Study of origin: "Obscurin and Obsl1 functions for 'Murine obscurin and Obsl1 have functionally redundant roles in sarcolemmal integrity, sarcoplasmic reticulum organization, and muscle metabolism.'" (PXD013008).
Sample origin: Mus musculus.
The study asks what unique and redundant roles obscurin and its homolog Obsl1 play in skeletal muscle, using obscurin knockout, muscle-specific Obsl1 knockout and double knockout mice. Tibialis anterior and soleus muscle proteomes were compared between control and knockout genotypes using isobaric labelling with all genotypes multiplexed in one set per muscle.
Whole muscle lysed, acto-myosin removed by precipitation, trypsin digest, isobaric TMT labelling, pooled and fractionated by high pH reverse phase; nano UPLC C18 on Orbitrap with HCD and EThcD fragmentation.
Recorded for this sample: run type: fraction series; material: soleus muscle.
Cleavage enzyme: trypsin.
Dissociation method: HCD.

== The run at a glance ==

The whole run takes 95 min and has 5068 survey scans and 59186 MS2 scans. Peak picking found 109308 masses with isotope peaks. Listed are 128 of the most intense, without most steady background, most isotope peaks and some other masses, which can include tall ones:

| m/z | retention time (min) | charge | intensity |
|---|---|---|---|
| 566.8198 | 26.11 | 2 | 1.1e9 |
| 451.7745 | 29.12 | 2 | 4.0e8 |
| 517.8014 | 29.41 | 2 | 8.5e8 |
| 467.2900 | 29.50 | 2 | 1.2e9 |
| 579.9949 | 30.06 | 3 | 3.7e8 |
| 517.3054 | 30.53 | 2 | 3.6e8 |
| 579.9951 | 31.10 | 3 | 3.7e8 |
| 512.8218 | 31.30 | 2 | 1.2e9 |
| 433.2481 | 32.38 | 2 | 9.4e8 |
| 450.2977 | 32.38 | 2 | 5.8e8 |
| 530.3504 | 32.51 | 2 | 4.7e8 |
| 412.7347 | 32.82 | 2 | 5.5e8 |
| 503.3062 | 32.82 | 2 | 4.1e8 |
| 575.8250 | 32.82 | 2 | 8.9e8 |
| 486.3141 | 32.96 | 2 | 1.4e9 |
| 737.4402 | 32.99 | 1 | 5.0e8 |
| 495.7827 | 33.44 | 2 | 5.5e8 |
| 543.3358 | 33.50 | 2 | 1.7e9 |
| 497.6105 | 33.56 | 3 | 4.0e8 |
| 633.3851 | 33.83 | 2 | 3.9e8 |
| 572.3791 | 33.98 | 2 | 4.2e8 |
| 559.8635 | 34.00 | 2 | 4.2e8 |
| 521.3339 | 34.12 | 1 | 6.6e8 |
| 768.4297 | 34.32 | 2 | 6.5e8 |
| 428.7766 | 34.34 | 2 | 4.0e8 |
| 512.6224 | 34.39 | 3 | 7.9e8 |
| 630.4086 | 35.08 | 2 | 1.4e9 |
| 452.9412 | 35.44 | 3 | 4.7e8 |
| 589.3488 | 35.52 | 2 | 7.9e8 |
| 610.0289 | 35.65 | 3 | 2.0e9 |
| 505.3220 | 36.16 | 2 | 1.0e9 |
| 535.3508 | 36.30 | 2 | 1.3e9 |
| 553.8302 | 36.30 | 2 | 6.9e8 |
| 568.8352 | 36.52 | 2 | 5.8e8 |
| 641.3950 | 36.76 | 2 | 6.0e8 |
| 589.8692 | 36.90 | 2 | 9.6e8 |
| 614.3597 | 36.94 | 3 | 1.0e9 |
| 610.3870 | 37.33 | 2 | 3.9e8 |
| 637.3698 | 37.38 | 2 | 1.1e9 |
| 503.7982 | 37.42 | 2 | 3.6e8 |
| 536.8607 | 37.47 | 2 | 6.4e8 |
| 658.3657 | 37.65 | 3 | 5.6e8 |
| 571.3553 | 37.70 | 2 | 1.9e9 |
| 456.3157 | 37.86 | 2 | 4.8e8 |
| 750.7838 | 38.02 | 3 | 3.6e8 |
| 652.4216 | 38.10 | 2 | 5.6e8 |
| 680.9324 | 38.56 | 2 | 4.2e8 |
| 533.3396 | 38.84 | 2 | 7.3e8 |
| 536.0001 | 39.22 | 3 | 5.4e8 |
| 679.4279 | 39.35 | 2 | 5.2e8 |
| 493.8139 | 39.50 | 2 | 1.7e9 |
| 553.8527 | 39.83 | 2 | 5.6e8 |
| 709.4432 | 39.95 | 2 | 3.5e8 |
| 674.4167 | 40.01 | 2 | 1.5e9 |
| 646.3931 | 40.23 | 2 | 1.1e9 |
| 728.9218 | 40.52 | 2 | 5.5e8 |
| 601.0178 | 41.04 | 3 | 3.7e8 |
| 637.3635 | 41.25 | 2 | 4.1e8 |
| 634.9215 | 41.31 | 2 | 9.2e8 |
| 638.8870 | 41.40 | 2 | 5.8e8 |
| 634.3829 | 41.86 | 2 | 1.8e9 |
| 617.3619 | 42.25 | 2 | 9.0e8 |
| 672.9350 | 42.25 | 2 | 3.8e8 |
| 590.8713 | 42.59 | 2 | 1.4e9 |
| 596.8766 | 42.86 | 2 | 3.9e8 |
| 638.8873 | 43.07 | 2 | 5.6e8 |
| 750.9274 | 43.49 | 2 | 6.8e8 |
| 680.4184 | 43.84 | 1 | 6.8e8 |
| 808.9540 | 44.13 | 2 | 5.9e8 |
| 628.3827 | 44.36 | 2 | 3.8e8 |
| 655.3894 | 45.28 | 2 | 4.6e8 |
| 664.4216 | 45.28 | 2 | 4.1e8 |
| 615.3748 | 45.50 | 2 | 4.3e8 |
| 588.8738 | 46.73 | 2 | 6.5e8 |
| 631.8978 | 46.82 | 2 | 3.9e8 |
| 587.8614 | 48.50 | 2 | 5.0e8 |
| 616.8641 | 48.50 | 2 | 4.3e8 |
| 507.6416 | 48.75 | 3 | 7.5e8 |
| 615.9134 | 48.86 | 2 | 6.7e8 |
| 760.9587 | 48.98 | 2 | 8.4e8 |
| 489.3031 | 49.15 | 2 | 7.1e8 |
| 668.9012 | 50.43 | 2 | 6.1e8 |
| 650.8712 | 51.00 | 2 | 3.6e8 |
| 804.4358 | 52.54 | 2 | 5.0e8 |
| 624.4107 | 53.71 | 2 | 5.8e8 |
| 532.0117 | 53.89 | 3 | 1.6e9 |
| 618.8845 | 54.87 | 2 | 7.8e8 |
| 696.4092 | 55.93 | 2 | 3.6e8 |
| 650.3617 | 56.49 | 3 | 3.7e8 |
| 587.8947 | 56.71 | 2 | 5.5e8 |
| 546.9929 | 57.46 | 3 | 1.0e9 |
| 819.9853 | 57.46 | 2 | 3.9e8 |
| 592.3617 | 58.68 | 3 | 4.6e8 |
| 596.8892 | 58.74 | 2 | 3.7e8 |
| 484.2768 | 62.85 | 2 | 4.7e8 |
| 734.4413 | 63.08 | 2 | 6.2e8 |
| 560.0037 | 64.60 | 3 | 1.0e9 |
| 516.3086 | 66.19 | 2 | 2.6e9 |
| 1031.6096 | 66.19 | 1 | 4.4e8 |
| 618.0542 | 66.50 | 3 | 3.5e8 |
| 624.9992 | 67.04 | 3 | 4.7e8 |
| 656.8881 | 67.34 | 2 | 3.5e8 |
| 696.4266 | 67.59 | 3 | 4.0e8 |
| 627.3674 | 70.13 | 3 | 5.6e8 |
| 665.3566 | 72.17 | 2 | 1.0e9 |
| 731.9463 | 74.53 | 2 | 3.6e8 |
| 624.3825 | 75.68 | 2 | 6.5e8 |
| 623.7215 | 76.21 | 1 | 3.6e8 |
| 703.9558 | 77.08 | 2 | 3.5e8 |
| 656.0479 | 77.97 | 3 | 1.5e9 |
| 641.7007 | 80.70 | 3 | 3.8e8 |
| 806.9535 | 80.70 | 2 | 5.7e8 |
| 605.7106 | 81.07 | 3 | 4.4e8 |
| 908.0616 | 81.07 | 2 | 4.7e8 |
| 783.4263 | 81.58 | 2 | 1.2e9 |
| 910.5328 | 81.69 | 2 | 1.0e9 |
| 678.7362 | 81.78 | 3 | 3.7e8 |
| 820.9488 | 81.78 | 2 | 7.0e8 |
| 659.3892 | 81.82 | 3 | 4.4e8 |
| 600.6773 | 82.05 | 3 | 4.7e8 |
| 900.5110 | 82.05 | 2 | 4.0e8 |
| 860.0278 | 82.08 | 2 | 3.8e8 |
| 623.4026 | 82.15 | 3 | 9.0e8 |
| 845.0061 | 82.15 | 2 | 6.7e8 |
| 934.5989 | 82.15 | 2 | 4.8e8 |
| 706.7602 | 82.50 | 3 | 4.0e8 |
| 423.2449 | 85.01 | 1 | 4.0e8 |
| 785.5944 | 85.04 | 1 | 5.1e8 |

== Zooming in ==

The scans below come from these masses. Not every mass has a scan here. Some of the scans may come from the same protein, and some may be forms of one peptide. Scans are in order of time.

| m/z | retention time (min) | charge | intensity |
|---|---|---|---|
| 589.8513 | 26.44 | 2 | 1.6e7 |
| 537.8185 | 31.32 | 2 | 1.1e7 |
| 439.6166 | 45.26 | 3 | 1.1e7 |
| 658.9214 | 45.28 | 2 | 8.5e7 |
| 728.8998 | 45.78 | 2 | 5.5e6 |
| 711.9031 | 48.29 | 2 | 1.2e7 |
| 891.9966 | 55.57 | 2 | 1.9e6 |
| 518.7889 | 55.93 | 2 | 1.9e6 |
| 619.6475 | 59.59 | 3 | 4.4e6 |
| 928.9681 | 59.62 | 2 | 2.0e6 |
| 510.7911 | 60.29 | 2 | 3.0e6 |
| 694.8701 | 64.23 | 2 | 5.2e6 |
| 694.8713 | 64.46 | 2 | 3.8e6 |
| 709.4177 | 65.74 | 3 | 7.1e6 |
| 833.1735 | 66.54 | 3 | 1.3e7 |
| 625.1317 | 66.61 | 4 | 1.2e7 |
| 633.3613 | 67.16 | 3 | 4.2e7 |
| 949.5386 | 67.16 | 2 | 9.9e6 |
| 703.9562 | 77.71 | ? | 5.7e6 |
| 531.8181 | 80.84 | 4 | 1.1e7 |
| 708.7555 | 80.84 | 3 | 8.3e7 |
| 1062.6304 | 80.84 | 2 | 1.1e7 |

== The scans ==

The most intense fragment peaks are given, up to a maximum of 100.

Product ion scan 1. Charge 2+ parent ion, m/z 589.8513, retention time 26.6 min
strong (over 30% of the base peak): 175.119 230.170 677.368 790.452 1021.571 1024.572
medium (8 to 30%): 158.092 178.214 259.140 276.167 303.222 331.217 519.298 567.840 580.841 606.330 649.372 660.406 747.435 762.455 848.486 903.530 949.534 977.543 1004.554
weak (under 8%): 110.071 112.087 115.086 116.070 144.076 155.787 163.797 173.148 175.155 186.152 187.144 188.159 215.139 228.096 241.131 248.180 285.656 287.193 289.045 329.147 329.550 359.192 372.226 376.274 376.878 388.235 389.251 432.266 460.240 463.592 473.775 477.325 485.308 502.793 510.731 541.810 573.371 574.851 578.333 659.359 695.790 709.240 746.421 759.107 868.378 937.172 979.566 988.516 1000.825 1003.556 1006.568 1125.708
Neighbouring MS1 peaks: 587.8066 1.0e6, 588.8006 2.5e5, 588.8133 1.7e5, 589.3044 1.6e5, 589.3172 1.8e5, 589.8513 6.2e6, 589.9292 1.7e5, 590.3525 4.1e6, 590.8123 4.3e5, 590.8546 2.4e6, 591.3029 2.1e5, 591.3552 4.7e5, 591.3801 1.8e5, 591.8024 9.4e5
Sequence: [TMT6plex]-TTSSALLTR 0.99
Peaks accounted for: Imm-R-NH3 = 112.087; y1-NH3 = 158.092; y1 = 175.119; internal-LT-CO = 187.144; internal-LT = 215.139; intact tag = 230.170; y2-NH3 = 259.140; y2 = 276.167; y5 2+ = 287.193; a1 = 303.222; b1 = 331.217; internal-SSAL = 359.192; y3-NH3 = 372.226; y3 = 389.251; b2 = 432.266; y4-NH3 = 485.308; b3 = 519.298; y5 = 573.371; a4 = 578.333; prec-H2O 2+ = 580.841; b4 = 606.330; a5 = 649.372; b5-H2O = 659.359; y6 = 660.406; b5 = 677.368; y7 = 747.435; a6 = 762.455; b6 = 790.452; y8 = 848.486; b7 = 903.530

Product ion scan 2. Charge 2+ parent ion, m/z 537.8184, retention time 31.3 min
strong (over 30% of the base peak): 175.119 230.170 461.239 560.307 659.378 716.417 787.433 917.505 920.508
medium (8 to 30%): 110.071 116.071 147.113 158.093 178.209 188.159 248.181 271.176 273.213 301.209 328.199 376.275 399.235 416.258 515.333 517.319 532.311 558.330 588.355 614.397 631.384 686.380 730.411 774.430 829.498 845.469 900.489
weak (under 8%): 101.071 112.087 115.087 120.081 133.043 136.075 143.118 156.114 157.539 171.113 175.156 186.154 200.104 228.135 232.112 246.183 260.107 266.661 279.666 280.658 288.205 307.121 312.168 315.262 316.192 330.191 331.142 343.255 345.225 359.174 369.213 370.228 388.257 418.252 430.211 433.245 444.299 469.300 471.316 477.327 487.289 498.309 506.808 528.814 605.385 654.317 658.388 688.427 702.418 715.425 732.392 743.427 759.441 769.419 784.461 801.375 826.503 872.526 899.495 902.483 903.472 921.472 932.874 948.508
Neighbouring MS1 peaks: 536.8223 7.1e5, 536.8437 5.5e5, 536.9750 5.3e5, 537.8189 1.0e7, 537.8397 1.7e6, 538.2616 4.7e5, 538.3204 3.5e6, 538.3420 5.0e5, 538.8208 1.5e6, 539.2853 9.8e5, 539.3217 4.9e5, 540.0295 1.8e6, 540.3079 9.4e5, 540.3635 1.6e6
Sequence: [TMT6plex]-AC[Carbamidomethyl]VVAGLR 0.99
Peaks accounted for: Imm-R-NH3 = 112.087; Imm-C(cam) = 133.043; internal-VA-CO = 143.118; y1-NH3 = 158.093; internal-VA = 171.113; y1 = 175.119; internal-VAG = 228.135; intact tag = 230.170; internal-C[Carbamidomethyl]V-CO = 232.112; internal-C[Carbamidomethyl]V = 260.107; y2-NH3 = 271.176; a1 = 273.213; y2 = 288.205; b1 = 301.209; y3-NH3 = 328.199; y3 = 345.225; internal-C[Carbamidomethyl]VV = 359.174; y4-NH3 = 399.235; y4 = 416.258; internal-C[Carbamidomethyl]VVA = 430.211; a2 = 433.245; b2 = 461.239; y5-NH3 = 498.309; y5 = 515.333; prec-H2O 2+ = 528.814; a3 = 532.311; b3 = 560.307; y6 = 614.397; a4 = 631.384; b4 = 659.378; a5 = 702.418; b5 = 730.411; a6 = 759.441; b6-H2O = 769.419; y7 = 774.430; b6 = 787.433

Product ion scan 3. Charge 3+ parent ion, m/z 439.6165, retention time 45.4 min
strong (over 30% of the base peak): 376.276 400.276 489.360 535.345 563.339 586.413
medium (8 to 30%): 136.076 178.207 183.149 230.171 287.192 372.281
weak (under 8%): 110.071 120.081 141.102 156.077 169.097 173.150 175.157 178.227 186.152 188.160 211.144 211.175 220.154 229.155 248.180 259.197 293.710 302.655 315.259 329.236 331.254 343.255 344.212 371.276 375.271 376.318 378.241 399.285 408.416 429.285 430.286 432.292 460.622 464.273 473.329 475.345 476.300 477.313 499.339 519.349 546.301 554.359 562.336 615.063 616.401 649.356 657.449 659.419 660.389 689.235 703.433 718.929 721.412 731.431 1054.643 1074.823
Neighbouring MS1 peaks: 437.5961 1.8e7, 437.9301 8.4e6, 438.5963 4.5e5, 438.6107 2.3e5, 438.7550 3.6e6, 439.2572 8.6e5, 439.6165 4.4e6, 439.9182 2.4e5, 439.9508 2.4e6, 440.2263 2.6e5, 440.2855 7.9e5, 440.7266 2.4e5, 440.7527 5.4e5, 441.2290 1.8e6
Sequence: [TMT6plex]-GLYPAPLK[TMT6plex] 0.99
Peaks accounted for: Imm-Y = 136.076; internal-PA-CO = 141.102; internal-PA = 169.097; internal-PL-CO = 183.149; internal-PL = 211.144; intact tag = 230.171; a1 = 259.197; b1 = 287.192; y3 2+ = 293.710; a2 = 372.281; y1 = 376.276; b2 = 400.276; y2 = 489.360; a3 = 535.345; b3 = 563.339; y3 = 586.413; y4 = 657.449; b4 = 660.389; a5 = 703.433; b5 = 731.431

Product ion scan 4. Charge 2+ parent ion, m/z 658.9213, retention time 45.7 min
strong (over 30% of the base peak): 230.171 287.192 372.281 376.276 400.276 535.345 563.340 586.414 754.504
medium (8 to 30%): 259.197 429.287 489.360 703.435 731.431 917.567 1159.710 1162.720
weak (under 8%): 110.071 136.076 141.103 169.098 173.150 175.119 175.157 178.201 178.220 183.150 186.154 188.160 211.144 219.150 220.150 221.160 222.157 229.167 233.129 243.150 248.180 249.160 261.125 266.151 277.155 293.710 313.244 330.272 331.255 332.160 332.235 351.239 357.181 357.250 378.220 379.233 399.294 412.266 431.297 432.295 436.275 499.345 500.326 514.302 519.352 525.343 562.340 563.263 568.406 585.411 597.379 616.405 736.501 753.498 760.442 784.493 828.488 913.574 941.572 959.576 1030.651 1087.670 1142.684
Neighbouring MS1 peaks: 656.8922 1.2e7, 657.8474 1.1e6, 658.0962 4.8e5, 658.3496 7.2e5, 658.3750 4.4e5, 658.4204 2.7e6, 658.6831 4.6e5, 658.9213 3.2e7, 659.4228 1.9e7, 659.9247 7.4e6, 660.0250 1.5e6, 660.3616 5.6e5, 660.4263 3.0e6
The same neutral mass as scan 3, in a different charge state and at about the same time. Shared peaks include scan 3's b1, b2, b3, b5, y1, y2 and y3.
Sequence: [TMT6plex]-GLYPAPLK[TMT6plex] 0.99
Peaks accounted for: Imm-Y = 136.076; internal-PA-CO = 141.103; internal-PA = 169.098; internal-PL-CO = 183.150; internal-PL = 211.144; intact tag = 230.171; internal-YP-CO = 233.129; internal-LY-CO = 249.160; a1 = 259.197; internal-YP = 261.125; internal-PAP = 266.151; internal-LY = 277.155; b1 = 287.192; internal-YPA = 332.160; a2 = 372.281; y1 = 376.276; internal-PAPL = 379.233; b2 = 400.276; y2 = 489.360; a3 = 535.345; b3 = 563.340; y3-H2O = 568.406; y3 = 586.414; a5 = 703.435; b5 = 731.431; y5 = 754.504; b6 = 828.488; a7 = 913.574; y6 = 917.567; b7 = 941.572; y7 = 1030.651

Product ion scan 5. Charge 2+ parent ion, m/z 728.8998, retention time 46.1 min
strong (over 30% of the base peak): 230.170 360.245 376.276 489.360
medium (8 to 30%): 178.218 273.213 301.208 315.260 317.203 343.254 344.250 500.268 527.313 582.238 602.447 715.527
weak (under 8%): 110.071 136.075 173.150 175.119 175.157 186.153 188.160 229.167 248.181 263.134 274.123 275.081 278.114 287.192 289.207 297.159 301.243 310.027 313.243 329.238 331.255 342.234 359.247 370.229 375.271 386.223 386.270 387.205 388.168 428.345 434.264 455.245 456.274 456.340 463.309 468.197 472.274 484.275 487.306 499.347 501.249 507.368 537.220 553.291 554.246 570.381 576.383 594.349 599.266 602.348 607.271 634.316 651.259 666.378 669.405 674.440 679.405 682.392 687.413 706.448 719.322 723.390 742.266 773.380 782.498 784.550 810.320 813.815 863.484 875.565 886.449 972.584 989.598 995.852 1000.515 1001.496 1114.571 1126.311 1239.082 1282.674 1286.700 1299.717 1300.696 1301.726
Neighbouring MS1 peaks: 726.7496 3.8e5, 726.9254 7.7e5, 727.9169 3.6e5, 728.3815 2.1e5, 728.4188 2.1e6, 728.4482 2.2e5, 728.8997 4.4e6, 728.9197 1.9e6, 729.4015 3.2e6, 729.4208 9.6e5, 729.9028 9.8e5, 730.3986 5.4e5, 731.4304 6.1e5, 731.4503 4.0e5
Sequence: [TMT6plex]-SC[Trioxidation]NC[Carbamidomethyl]LLLK[TMT6plex] 0.90
Peaks accounted for: intact tag = 230.170; a1 = 289.207; b1 = 317.203; y1-NH3 = 359.247; y1 = 376.276; internal-C[Carbamidomethyl]LL = 387.205; internal-NC[Carbamidomethyl]L = 388.168; b2 = 468.197; y2 = 489.360; internal-NC[Carbamidomethyl]LL = 501.249; a3 = 554.246; b3 = 582.238; y3 = 602.447; y4 = 715.527; b4 = 742.266; y5 = 875.565; y6-NH3 = 972.584; y6 = 989.598

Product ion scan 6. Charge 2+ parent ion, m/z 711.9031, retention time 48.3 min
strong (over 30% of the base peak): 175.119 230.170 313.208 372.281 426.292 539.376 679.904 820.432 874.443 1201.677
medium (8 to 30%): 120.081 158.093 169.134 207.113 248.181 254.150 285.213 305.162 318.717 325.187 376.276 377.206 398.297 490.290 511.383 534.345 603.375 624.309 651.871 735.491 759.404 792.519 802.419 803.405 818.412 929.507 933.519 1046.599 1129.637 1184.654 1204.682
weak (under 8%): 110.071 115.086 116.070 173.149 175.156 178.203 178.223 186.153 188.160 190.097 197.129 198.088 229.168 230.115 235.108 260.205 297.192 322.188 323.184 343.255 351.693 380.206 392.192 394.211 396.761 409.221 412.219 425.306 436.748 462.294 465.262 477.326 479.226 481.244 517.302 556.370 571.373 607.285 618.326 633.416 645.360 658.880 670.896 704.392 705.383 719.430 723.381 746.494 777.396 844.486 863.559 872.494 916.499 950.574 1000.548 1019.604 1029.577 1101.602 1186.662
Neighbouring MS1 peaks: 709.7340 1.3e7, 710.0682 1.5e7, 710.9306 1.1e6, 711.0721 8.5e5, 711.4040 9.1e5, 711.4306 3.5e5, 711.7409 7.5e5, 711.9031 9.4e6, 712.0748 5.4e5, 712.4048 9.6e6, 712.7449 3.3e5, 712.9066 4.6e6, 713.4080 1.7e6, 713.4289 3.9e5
Sequence: [TMT6plex]-M[Oxidation]ILPVGASSFR 0.99
Peaks accounted for: Imm-F = 120.081; y1-NH3 = 158.093; y1 = 175.119; intact tag = 230.170; internal-PVG = 254.150; y2-NH3 = 305.162; y2 = 322.188; internal-PVGA = 325.187; b1 = 377.206; y3-NH3 = 392.192; y3 = 409.221; internal-PVGAS = 412.219; b2-CH4SO = 426.292; a2 = 462.294; y4-NH3 = 479.226; b2 = 490.290; b3-CH4SO = 539.376; b3 = 603.375; y6-NH3 = 607.285; y6 = 624.309; prec-CH4SO 2+ = 679.904; y7 = 723.381; b6-CH4SO = 792.519; y8-H2O = 802.419; y8-NH3 = 803.405; y8 = 820.432; b7-CH4SO = 863.559; y9-NH3 = 916.499; y9 = 933.519; y10-NH3 = 1029.577; y10 = 1046.599

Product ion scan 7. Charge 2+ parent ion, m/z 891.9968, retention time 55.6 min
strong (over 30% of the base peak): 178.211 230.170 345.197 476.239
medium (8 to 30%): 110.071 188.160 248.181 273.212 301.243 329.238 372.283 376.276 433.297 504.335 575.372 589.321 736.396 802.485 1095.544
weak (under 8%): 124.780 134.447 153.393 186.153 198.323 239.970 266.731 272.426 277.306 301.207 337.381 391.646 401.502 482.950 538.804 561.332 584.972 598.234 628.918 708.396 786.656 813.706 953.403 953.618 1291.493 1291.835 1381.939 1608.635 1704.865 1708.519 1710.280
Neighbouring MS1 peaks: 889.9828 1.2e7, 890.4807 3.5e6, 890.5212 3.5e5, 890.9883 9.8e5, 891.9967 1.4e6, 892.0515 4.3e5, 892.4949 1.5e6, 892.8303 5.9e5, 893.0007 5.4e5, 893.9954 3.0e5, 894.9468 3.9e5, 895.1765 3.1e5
Sequence: not identified

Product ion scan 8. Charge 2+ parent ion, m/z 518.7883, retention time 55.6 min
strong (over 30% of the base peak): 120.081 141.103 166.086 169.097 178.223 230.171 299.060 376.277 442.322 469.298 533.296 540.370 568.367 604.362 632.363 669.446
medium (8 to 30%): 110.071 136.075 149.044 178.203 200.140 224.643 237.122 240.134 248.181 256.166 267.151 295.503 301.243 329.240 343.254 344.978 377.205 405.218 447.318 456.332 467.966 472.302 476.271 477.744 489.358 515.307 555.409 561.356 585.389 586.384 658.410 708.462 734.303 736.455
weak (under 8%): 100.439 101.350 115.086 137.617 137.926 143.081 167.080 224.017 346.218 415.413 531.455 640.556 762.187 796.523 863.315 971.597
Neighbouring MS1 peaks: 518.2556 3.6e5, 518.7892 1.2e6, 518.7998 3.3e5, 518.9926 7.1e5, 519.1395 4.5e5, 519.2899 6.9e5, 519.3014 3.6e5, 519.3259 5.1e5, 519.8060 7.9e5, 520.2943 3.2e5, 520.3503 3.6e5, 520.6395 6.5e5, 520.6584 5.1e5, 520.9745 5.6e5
Sequence: [TMT6plex]-M[Oxidation]VGVPAAF 0.99
Peaks accounted for: Imm-F = 120.081; y1 = 166.086; intact tag = 230.171; y2 = 237.122; internal-PAA = 240.134; internal-VGV = 256.166; b1 = 377.205; y4 = 405.218; b3-CH4SO = 469.298; b2 = 476.271; b3 = 533.296; b4-CH4SO = 568.367; b4 = 632.363; b6-CH4SO = 736.455

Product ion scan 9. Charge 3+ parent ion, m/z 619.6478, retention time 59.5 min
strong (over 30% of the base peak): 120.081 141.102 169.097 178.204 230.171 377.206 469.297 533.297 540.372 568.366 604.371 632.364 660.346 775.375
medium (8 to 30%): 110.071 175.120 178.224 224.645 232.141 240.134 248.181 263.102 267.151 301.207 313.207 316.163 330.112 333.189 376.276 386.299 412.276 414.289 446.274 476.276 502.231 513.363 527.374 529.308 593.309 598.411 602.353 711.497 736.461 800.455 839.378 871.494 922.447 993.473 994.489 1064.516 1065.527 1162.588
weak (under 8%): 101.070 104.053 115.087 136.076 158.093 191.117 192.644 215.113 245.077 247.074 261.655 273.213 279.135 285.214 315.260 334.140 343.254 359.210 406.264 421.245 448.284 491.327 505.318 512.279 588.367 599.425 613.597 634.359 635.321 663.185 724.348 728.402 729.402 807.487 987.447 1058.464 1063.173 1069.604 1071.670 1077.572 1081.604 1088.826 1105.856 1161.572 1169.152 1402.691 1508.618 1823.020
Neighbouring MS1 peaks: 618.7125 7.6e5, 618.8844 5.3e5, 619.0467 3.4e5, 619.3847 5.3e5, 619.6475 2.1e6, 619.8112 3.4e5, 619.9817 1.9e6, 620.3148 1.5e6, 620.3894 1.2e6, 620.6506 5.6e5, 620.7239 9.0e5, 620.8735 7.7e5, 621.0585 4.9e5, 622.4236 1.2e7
Against scan 8, the neutral mass is about 820.36 Da heavier. The peaks in common include that scan's b1, b2, b3 and b4.
Sequence: [TMT6plex]-M[Oxidation]VGVPAAFDMM[Oxidation]LTGR 0.90 / [TMT6plex]-M[Oxidation]VGVPAAFDM[Oxidation]MLTGR 0.10
The doubt is over which residue is modified.
Peaks accounted for (first sequence): Imm-M = 104.053; Imm-F = 120.081; y1-NH3 = 158.093; y1 = 175.120; y2-NH3 = 215.113; intact tag = 230.171; y2 = 232.141; internal-PAA = 240.134; y3-NH3 = 316.163; y3 = 333.189; internal-AFD = 334.140; b1 = 377.206; b2-CH4SO = 412.276; y4 = 446.274; a2 = 448.284; b3-CH4SO = 469.297; b2 = 476.276; internal-PAAFD = 502.231; y5-CH4SO = 529.308; b3 = 533.297; b4-CH4SO = 568.366; y5 = 593.309; a4 = 604.371; b4 = 632.364; y6 = 724.348; b6-CH4SO = 736.461; y7-CH4SO = 775.375; b6 = 800.455; y7 = 839.378; b7 = 871.494; y8-CH4SO = 922.447; y10-CH4SO = 1064.516; y10-CH4SO M+1 = 1065.527; y11-CH4SO = 1161.572

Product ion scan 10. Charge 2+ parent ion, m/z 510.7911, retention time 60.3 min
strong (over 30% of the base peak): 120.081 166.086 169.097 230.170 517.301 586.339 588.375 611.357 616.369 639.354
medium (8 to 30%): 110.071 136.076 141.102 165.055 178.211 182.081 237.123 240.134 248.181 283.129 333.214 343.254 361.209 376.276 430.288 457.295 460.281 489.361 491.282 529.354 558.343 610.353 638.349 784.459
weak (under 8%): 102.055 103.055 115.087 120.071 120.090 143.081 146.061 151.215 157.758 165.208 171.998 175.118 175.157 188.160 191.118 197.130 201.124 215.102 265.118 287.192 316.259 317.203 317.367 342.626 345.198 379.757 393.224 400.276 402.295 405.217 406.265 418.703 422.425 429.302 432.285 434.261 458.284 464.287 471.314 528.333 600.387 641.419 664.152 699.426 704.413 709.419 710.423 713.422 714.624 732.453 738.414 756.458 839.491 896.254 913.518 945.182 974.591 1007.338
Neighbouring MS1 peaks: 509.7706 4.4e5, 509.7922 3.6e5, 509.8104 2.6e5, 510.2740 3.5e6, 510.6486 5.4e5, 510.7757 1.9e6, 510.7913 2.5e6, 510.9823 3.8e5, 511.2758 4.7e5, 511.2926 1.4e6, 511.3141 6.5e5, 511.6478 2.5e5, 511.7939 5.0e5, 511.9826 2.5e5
Against scan 8, the neutral mass is about 15.99 Da lighter. Recurring here: that scan's y1, y2 and y4. Shifted by that mass: scan 8's b1 to 361.209, b2 to 460.281, b3 to 517.301, b4 to 616.369.
Sequence: [TMT6plex]-MVGVPAAF 0.99
Peaks accounted for: Imm-F = 120.081; y1 = 166.086; intact tag = 230.170; y2 = 237.123; internal-PAA = 240.134; a1 = 333.214; b1 = 361.209; y4 = 405.217; a2 = 432.285; b2 = 460.281; b3 = 517.301; a4 = 588.375; b4 = 616.369; b5 = 713.422; b6 = 784.459

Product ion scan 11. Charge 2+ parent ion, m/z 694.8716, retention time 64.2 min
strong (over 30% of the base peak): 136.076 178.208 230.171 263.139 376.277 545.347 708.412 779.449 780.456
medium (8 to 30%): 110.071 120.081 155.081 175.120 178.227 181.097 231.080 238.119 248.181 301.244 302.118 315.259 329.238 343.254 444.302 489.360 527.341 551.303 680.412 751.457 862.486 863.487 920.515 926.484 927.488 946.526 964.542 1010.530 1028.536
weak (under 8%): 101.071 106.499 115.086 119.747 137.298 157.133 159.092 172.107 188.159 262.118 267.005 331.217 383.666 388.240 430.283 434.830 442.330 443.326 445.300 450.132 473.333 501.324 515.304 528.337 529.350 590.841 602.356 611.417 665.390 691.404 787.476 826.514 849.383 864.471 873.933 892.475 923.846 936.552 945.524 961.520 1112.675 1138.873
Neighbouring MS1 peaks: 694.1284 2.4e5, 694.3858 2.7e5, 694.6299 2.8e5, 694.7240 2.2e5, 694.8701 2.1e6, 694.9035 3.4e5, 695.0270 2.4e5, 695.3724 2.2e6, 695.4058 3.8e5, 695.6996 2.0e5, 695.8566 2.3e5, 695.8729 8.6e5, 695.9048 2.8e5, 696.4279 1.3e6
Sequence: [TMT6plex]-LTTYAM[Oxidation]TVPF 0.99
Peaks accounted for: Imm-F = 120.081; Imm-Y = 136.076; intact tag = 230.171; y2 = 263.139; a1 = 315.259; b1 = 343.254; b2 = 444.302; b3-H2O = 527.341; b3 = 545.347; b4 = 708.412; a5 = 751.457; b5 = 779.449; b6-CH4SO = 862.486; b6 = 926.484

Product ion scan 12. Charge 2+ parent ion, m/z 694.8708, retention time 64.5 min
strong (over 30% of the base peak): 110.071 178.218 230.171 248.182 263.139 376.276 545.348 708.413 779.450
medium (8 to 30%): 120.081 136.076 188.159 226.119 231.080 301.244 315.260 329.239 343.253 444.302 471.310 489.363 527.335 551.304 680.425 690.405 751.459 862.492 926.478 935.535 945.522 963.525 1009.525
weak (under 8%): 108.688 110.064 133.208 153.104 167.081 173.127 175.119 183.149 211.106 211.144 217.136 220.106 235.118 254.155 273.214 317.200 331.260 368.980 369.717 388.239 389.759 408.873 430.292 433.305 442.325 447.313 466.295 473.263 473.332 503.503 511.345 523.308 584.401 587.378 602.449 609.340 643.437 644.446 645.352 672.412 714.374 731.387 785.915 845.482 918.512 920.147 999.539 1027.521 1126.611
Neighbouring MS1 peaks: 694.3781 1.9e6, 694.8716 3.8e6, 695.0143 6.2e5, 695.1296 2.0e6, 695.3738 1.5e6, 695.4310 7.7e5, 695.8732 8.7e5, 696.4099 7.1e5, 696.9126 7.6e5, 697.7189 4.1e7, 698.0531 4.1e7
The same precursor as scan 11 and at about the same time. Recurring here: that scan's b1, b2, b3, b4, b5, b6 and y2.
Sequence: [TMT6plex]-LTTYAM[Oxidation]TVPF 0.99
Peaks accounted for: Imm-F = 120.081; Imm-Y = 136.076; intact tag = 230.171; y2 = 263.139; a1 = 315.260; b1 = 343.253; b2 = 444.302; b3-H2O = 527.335; b3 = 545.348; b4-H2O = 690.405; b4 = 708.413; a5 = 751.459; b5 = 779.450; b6-CH4SO = 862.492; b6 = 926.478; a7 = 999.539; b7-H2O = 1009.525; b7 = 1027.521; b8 = 1126.611

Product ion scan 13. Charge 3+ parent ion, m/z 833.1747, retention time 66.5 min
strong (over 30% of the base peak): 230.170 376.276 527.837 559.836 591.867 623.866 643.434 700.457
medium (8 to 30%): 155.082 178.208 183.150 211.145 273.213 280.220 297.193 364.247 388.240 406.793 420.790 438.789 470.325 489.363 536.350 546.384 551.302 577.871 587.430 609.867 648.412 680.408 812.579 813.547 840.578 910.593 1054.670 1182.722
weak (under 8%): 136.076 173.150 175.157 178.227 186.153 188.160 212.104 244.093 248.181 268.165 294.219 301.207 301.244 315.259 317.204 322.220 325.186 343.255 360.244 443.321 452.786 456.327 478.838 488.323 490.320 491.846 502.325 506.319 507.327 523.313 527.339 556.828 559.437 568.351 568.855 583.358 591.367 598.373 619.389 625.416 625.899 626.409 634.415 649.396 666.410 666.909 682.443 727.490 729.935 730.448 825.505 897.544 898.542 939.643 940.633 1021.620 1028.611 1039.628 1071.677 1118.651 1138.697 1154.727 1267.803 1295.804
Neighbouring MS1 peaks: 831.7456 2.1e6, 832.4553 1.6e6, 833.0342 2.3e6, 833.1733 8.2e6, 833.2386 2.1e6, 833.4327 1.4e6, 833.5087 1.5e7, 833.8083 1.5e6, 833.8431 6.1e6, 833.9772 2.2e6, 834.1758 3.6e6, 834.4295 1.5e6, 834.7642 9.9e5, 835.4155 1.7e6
Sequence: [TMT6plex]-K[TMT6plex]M[Oxidation]GLVDQLVEPLGPGIK[TMT6plex] 0.99
Peaks accounted for: internal-GPG = 212.104; intact tag = 230.170; internal-PLG = 268.165; b1 2+ = 294.219; y4 2+ = 322.220; internal-LGPG = 325.186; y1 = 376.276; b4 2+ = 452.786; y2 = 489.363; b5 2+ = 502.325; y3 = 546.384; a1 = 559.437; b6 2+ = 559.836; b1 = 587.430; b7 2+ = 623.866; y10 2+ = 626.409; y4 = 643.434; b8 2+ = 680.408; y5 = 700.457; b3-CH4SO = 727.490; b9 2+ = 729.935; y6 = 813.547; y7 = 910.593; b5-CH4SO = 939.643; y8-H2O = 1021.620; y8 = 1039.628; b6-CH4SO = 1054.670; b6 = 1118.651; y9 = 1138.697; b7-CH4SO = 1182.722; b8-CH4SO = 1295.804

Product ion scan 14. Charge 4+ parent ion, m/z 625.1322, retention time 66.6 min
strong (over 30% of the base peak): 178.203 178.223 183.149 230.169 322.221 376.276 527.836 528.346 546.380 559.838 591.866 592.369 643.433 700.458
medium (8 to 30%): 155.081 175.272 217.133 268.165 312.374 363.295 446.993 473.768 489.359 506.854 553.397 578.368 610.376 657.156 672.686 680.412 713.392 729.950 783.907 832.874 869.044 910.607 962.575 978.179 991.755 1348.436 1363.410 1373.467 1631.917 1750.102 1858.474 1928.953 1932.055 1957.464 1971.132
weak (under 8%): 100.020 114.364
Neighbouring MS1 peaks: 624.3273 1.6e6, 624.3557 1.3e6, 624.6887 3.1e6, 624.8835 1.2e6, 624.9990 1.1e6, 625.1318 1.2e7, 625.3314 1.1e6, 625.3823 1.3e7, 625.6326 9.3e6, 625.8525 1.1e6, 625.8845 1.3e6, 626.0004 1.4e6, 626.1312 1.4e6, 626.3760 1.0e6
Same neutral mass as scan 13, at another charge and at about the same time. Shared peaks include that scan's b9 2+, y1, y2, y3, y4, y4 2+, y5 and y7.
Sequence: [TMT6plex]-K[TMT6plex]M[Oxidation]GLVDQLVEPLGPGIK[TMT6plex] 0.99
Peaks accounted for: intact tag = 230.169; internal-PLG = 268.165; y4 2+ = 322.221; y1 = 376.276; y2 = 489.359; y3 = 546.380; b6 2+ = 559.838; y4 = 643.433; b8 2+ = 680.412; y5 = 700.458; b9 2+ = 729.950; y7 = 910.607

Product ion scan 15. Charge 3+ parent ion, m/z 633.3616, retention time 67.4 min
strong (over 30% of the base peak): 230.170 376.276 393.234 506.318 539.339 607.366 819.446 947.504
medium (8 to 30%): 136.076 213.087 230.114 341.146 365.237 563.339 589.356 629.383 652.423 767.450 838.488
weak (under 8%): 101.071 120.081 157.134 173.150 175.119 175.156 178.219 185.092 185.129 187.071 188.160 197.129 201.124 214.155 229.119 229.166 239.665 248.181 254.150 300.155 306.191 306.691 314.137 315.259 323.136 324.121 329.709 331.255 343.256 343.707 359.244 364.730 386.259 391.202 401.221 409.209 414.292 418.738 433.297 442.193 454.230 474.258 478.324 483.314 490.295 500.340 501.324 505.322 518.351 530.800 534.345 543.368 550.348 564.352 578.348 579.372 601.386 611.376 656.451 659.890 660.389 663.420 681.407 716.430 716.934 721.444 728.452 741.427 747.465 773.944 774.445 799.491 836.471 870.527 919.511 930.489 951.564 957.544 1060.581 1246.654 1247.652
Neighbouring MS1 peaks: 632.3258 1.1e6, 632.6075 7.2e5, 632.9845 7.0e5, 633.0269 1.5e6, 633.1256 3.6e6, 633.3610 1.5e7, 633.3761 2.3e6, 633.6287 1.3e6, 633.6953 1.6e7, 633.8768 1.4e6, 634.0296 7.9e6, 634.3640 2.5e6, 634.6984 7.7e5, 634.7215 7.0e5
Sequence: [TMT6plex]-YITPDQLADLYK[TMT6plex] 0.99
Peaks accounted for: Imm-Q = 101.071; Imm-Y = 136.076; internal-LA-CO = 157.134; internal-PD-CO = 185.092; internal-LA = 185.129; internal-AD = 187.071; internal-DL-CO = 201.124; internal-PD = 213.087; internal-DL = 229.119; intact tag = 230.170; internal-LAD = 300.155; internal-TPD = 314.137; internal-PDQ = 341.146; a1 = 365.237; y1 = 376.276; b1 = 393.234; internal-TPDQ = 442.193; internal-PDQL = 454.230; a2 = 478.324; b2 = 506.318; y2 = 539.339; a3 = 579.372; b3-H2O = 589.356; b3 = 607.366; y3 = 652.423; y4 = 767.450; b5 = 819.446; y5 = 838.488; a6 = 919.511; b6 = 947.504; y6 = 951.564; b7 = 1060.581; b9 = 1246.654; b9 M+1 = 1247.652

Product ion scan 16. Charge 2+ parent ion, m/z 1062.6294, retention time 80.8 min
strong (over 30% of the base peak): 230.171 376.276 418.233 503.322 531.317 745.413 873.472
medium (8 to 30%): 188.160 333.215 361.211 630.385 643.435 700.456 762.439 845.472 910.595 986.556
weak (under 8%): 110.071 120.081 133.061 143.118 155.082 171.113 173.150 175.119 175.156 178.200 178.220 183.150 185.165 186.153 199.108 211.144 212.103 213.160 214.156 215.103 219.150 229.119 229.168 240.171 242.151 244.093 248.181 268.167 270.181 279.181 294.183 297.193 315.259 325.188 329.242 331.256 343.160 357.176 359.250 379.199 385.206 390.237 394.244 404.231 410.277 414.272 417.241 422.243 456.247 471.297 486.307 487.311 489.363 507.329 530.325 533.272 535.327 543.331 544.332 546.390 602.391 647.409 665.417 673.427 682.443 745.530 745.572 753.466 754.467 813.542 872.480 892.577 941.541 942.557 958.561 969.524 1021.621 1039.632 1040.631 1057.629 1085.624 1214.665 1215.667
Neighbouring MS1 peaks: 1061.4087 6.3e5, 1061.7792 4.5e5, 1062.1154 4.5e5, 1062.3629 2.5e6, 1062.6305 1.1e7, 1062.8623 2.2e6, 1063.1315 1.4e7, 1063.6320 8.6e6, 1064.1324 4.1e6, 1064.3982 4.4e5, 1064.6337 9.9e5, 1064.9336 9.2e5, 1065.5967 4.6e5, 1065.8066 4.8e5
Relative to scan 14, this peptide measures about 373.26 Da lighter. Shared peaks include that scan's y1, y2, y4, y5 and y7.
Sequence: [TMT6plex]-MGLVDQLVEPLGPGIK[TMT6plex] 0.99
Peaks accounted for: internal-GL-CO = 143.118; internal-GP = 155.082; internal-GL = 171.113; internal-PL-CO = 183.150; internal-LV-CO = 185.165; internal-PL = 211.144; internal-GPG = 212.103; internal-LV = 213.160; internal-QL-CO = 214.156; internal-VD = 215.103; internal-VE = 229.119; intact tag = 230.171; internal-QL = 242.151; internal-DQ = 244.093; internal-PLG = 268.167; internal-GLV = 270.181; internal-LGPG = 325.188; a1 = 333.215; internal-VDQ = 343.160; internal-DQL = 357.176; y1-NH3 = 359.250; b1 = 361.211; y1 = 376.276; internal-GLVD = 385.206; a2 = 390.237; b2 = 418.233; internal-PLGPG = 422.243; internal-LVDQ = 456.247; y2 = 489.363; a3 = 503.322; b3 = 531.317; internal-PLGPGI = 535.327; a4 = 602.391; b4 = 630.385; y4 = 643.435; y5 = 700.456; b5 = 745.413; y6 = 813.542; a6 = 845.472; b6 = 873.472; y7 = 910.595; a7 = 958.561; b7-NH3 = 969.524; b7 = 986.556; y8-H2O = 1021.621; y8 = 1039.632; y8 M+1 = 1040.631; a8 = 1057.629; b8 = 1085.624; b9 = 1214.665; b9 M+1 = 1215.667

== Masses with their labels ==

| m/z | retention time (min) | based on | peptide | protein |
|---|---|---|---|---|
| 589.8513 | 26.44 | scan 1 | [TMT6plex]-TTSSALLTR | Hadha |
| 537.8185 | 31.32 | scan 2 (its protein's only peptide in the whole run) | [TMT6plex]-AC[Carbamidomethyl]VVAGLR | Prxl2b (rests on one peptide) |
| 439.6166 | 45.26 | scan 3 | [TMT6plex]-GLYPAPLK[TMT6plex] | Hadha |
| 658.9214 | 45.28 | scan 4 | [TMT6plex]-GLYPAPLK[TMT6plex] | Hadha |
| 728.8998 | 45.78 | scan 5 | [TMT6plex]-SC[Trioxidation]NC[Carbamidomethyl]LLLK[TMT6plex] | Eno1 |
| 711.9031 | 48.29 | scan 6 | [TMT6plex]-M[Oxidation]ILPVGASSFR | Eno1 |
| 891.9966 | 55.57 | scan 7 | not assigned | - |
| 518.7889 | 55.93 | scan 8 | [TMT6plex]-M[Oxidation]VGVPAAF | Hadha |
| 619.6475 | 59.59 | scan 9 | [TMT6plex]-M[Oxidation]VGVPAAFDMM[Oxidation]LTGR (site uncertain) | Hadha |
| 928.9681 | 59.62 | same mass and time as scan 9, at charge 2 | [TMT6plex]-M[Oxidation]VGVPAAFDMM[Oxidation]LTGR (site uncertain) | Hadha |
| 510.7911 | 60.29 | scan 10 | [TMT6plex]-MVGVPAAF | Hadha |
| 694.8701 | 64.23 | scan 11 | [TMT6plex]-LTTYAM[Oxidation]TVPF | Hadha |
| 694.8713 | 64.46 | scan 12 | [TMT6plex]-LTTYAM[Oxidation]TVPF | Hadha |
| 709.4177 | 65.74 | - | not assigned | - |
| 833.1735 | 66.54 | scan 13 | [TMT6plex]-K[TMT6plex]M[Oxidation]GLVDQLVEPLGPGIK[TMT6plex] | Hadha |
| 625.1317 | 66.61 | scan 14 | [TMT6plex]-K[TMT6plex]M[Oxidation]GLVDQLVEPLGPGIK[TMT6plex] | Hadha |
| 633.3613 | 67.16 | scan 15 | [TMT6plex]-YITPDQLADLYK[TMT6plex] | Eno1 |
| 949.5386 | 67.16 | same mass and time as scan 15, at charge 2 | [TMT6plex]-YITPDQLADLYK[TMT6plex] | Eno1 |
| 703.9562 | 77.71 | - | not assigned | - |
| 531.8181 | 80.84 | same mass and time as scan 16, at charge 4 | [TMT6plex]-MGLVDQLVEPLGPGIK[TMT6plex] | Hadha |
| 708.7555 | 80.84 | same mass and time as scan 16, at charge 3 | [TMT6plex]-MGLVDQLVEPLGPGIK[TMT6plex] | Hadha |
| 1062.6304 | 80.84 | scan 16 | [TMT6plex]-MGLVDQLVEPLGPGIK[TMT6plex] | Hadha |

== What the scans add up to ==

- Scans 1, 3, 4, 8, 9, 10, 11, 12, 13, 14 and 16: 7 peptides of Trifunctional enzyme subunit alpha, mitochondrial (Hadha, Q8BMS1). These scans cover residues 30-38, 191-205, 214-230, 268-277 and 296-303 of its 763 residues.
- Scans 5, 6 and 15: 3 peptides of Alpha-enolase (Eno1, P17182). These scans cover residues 169-179, 270-281 and 336-343 of its 434 residues.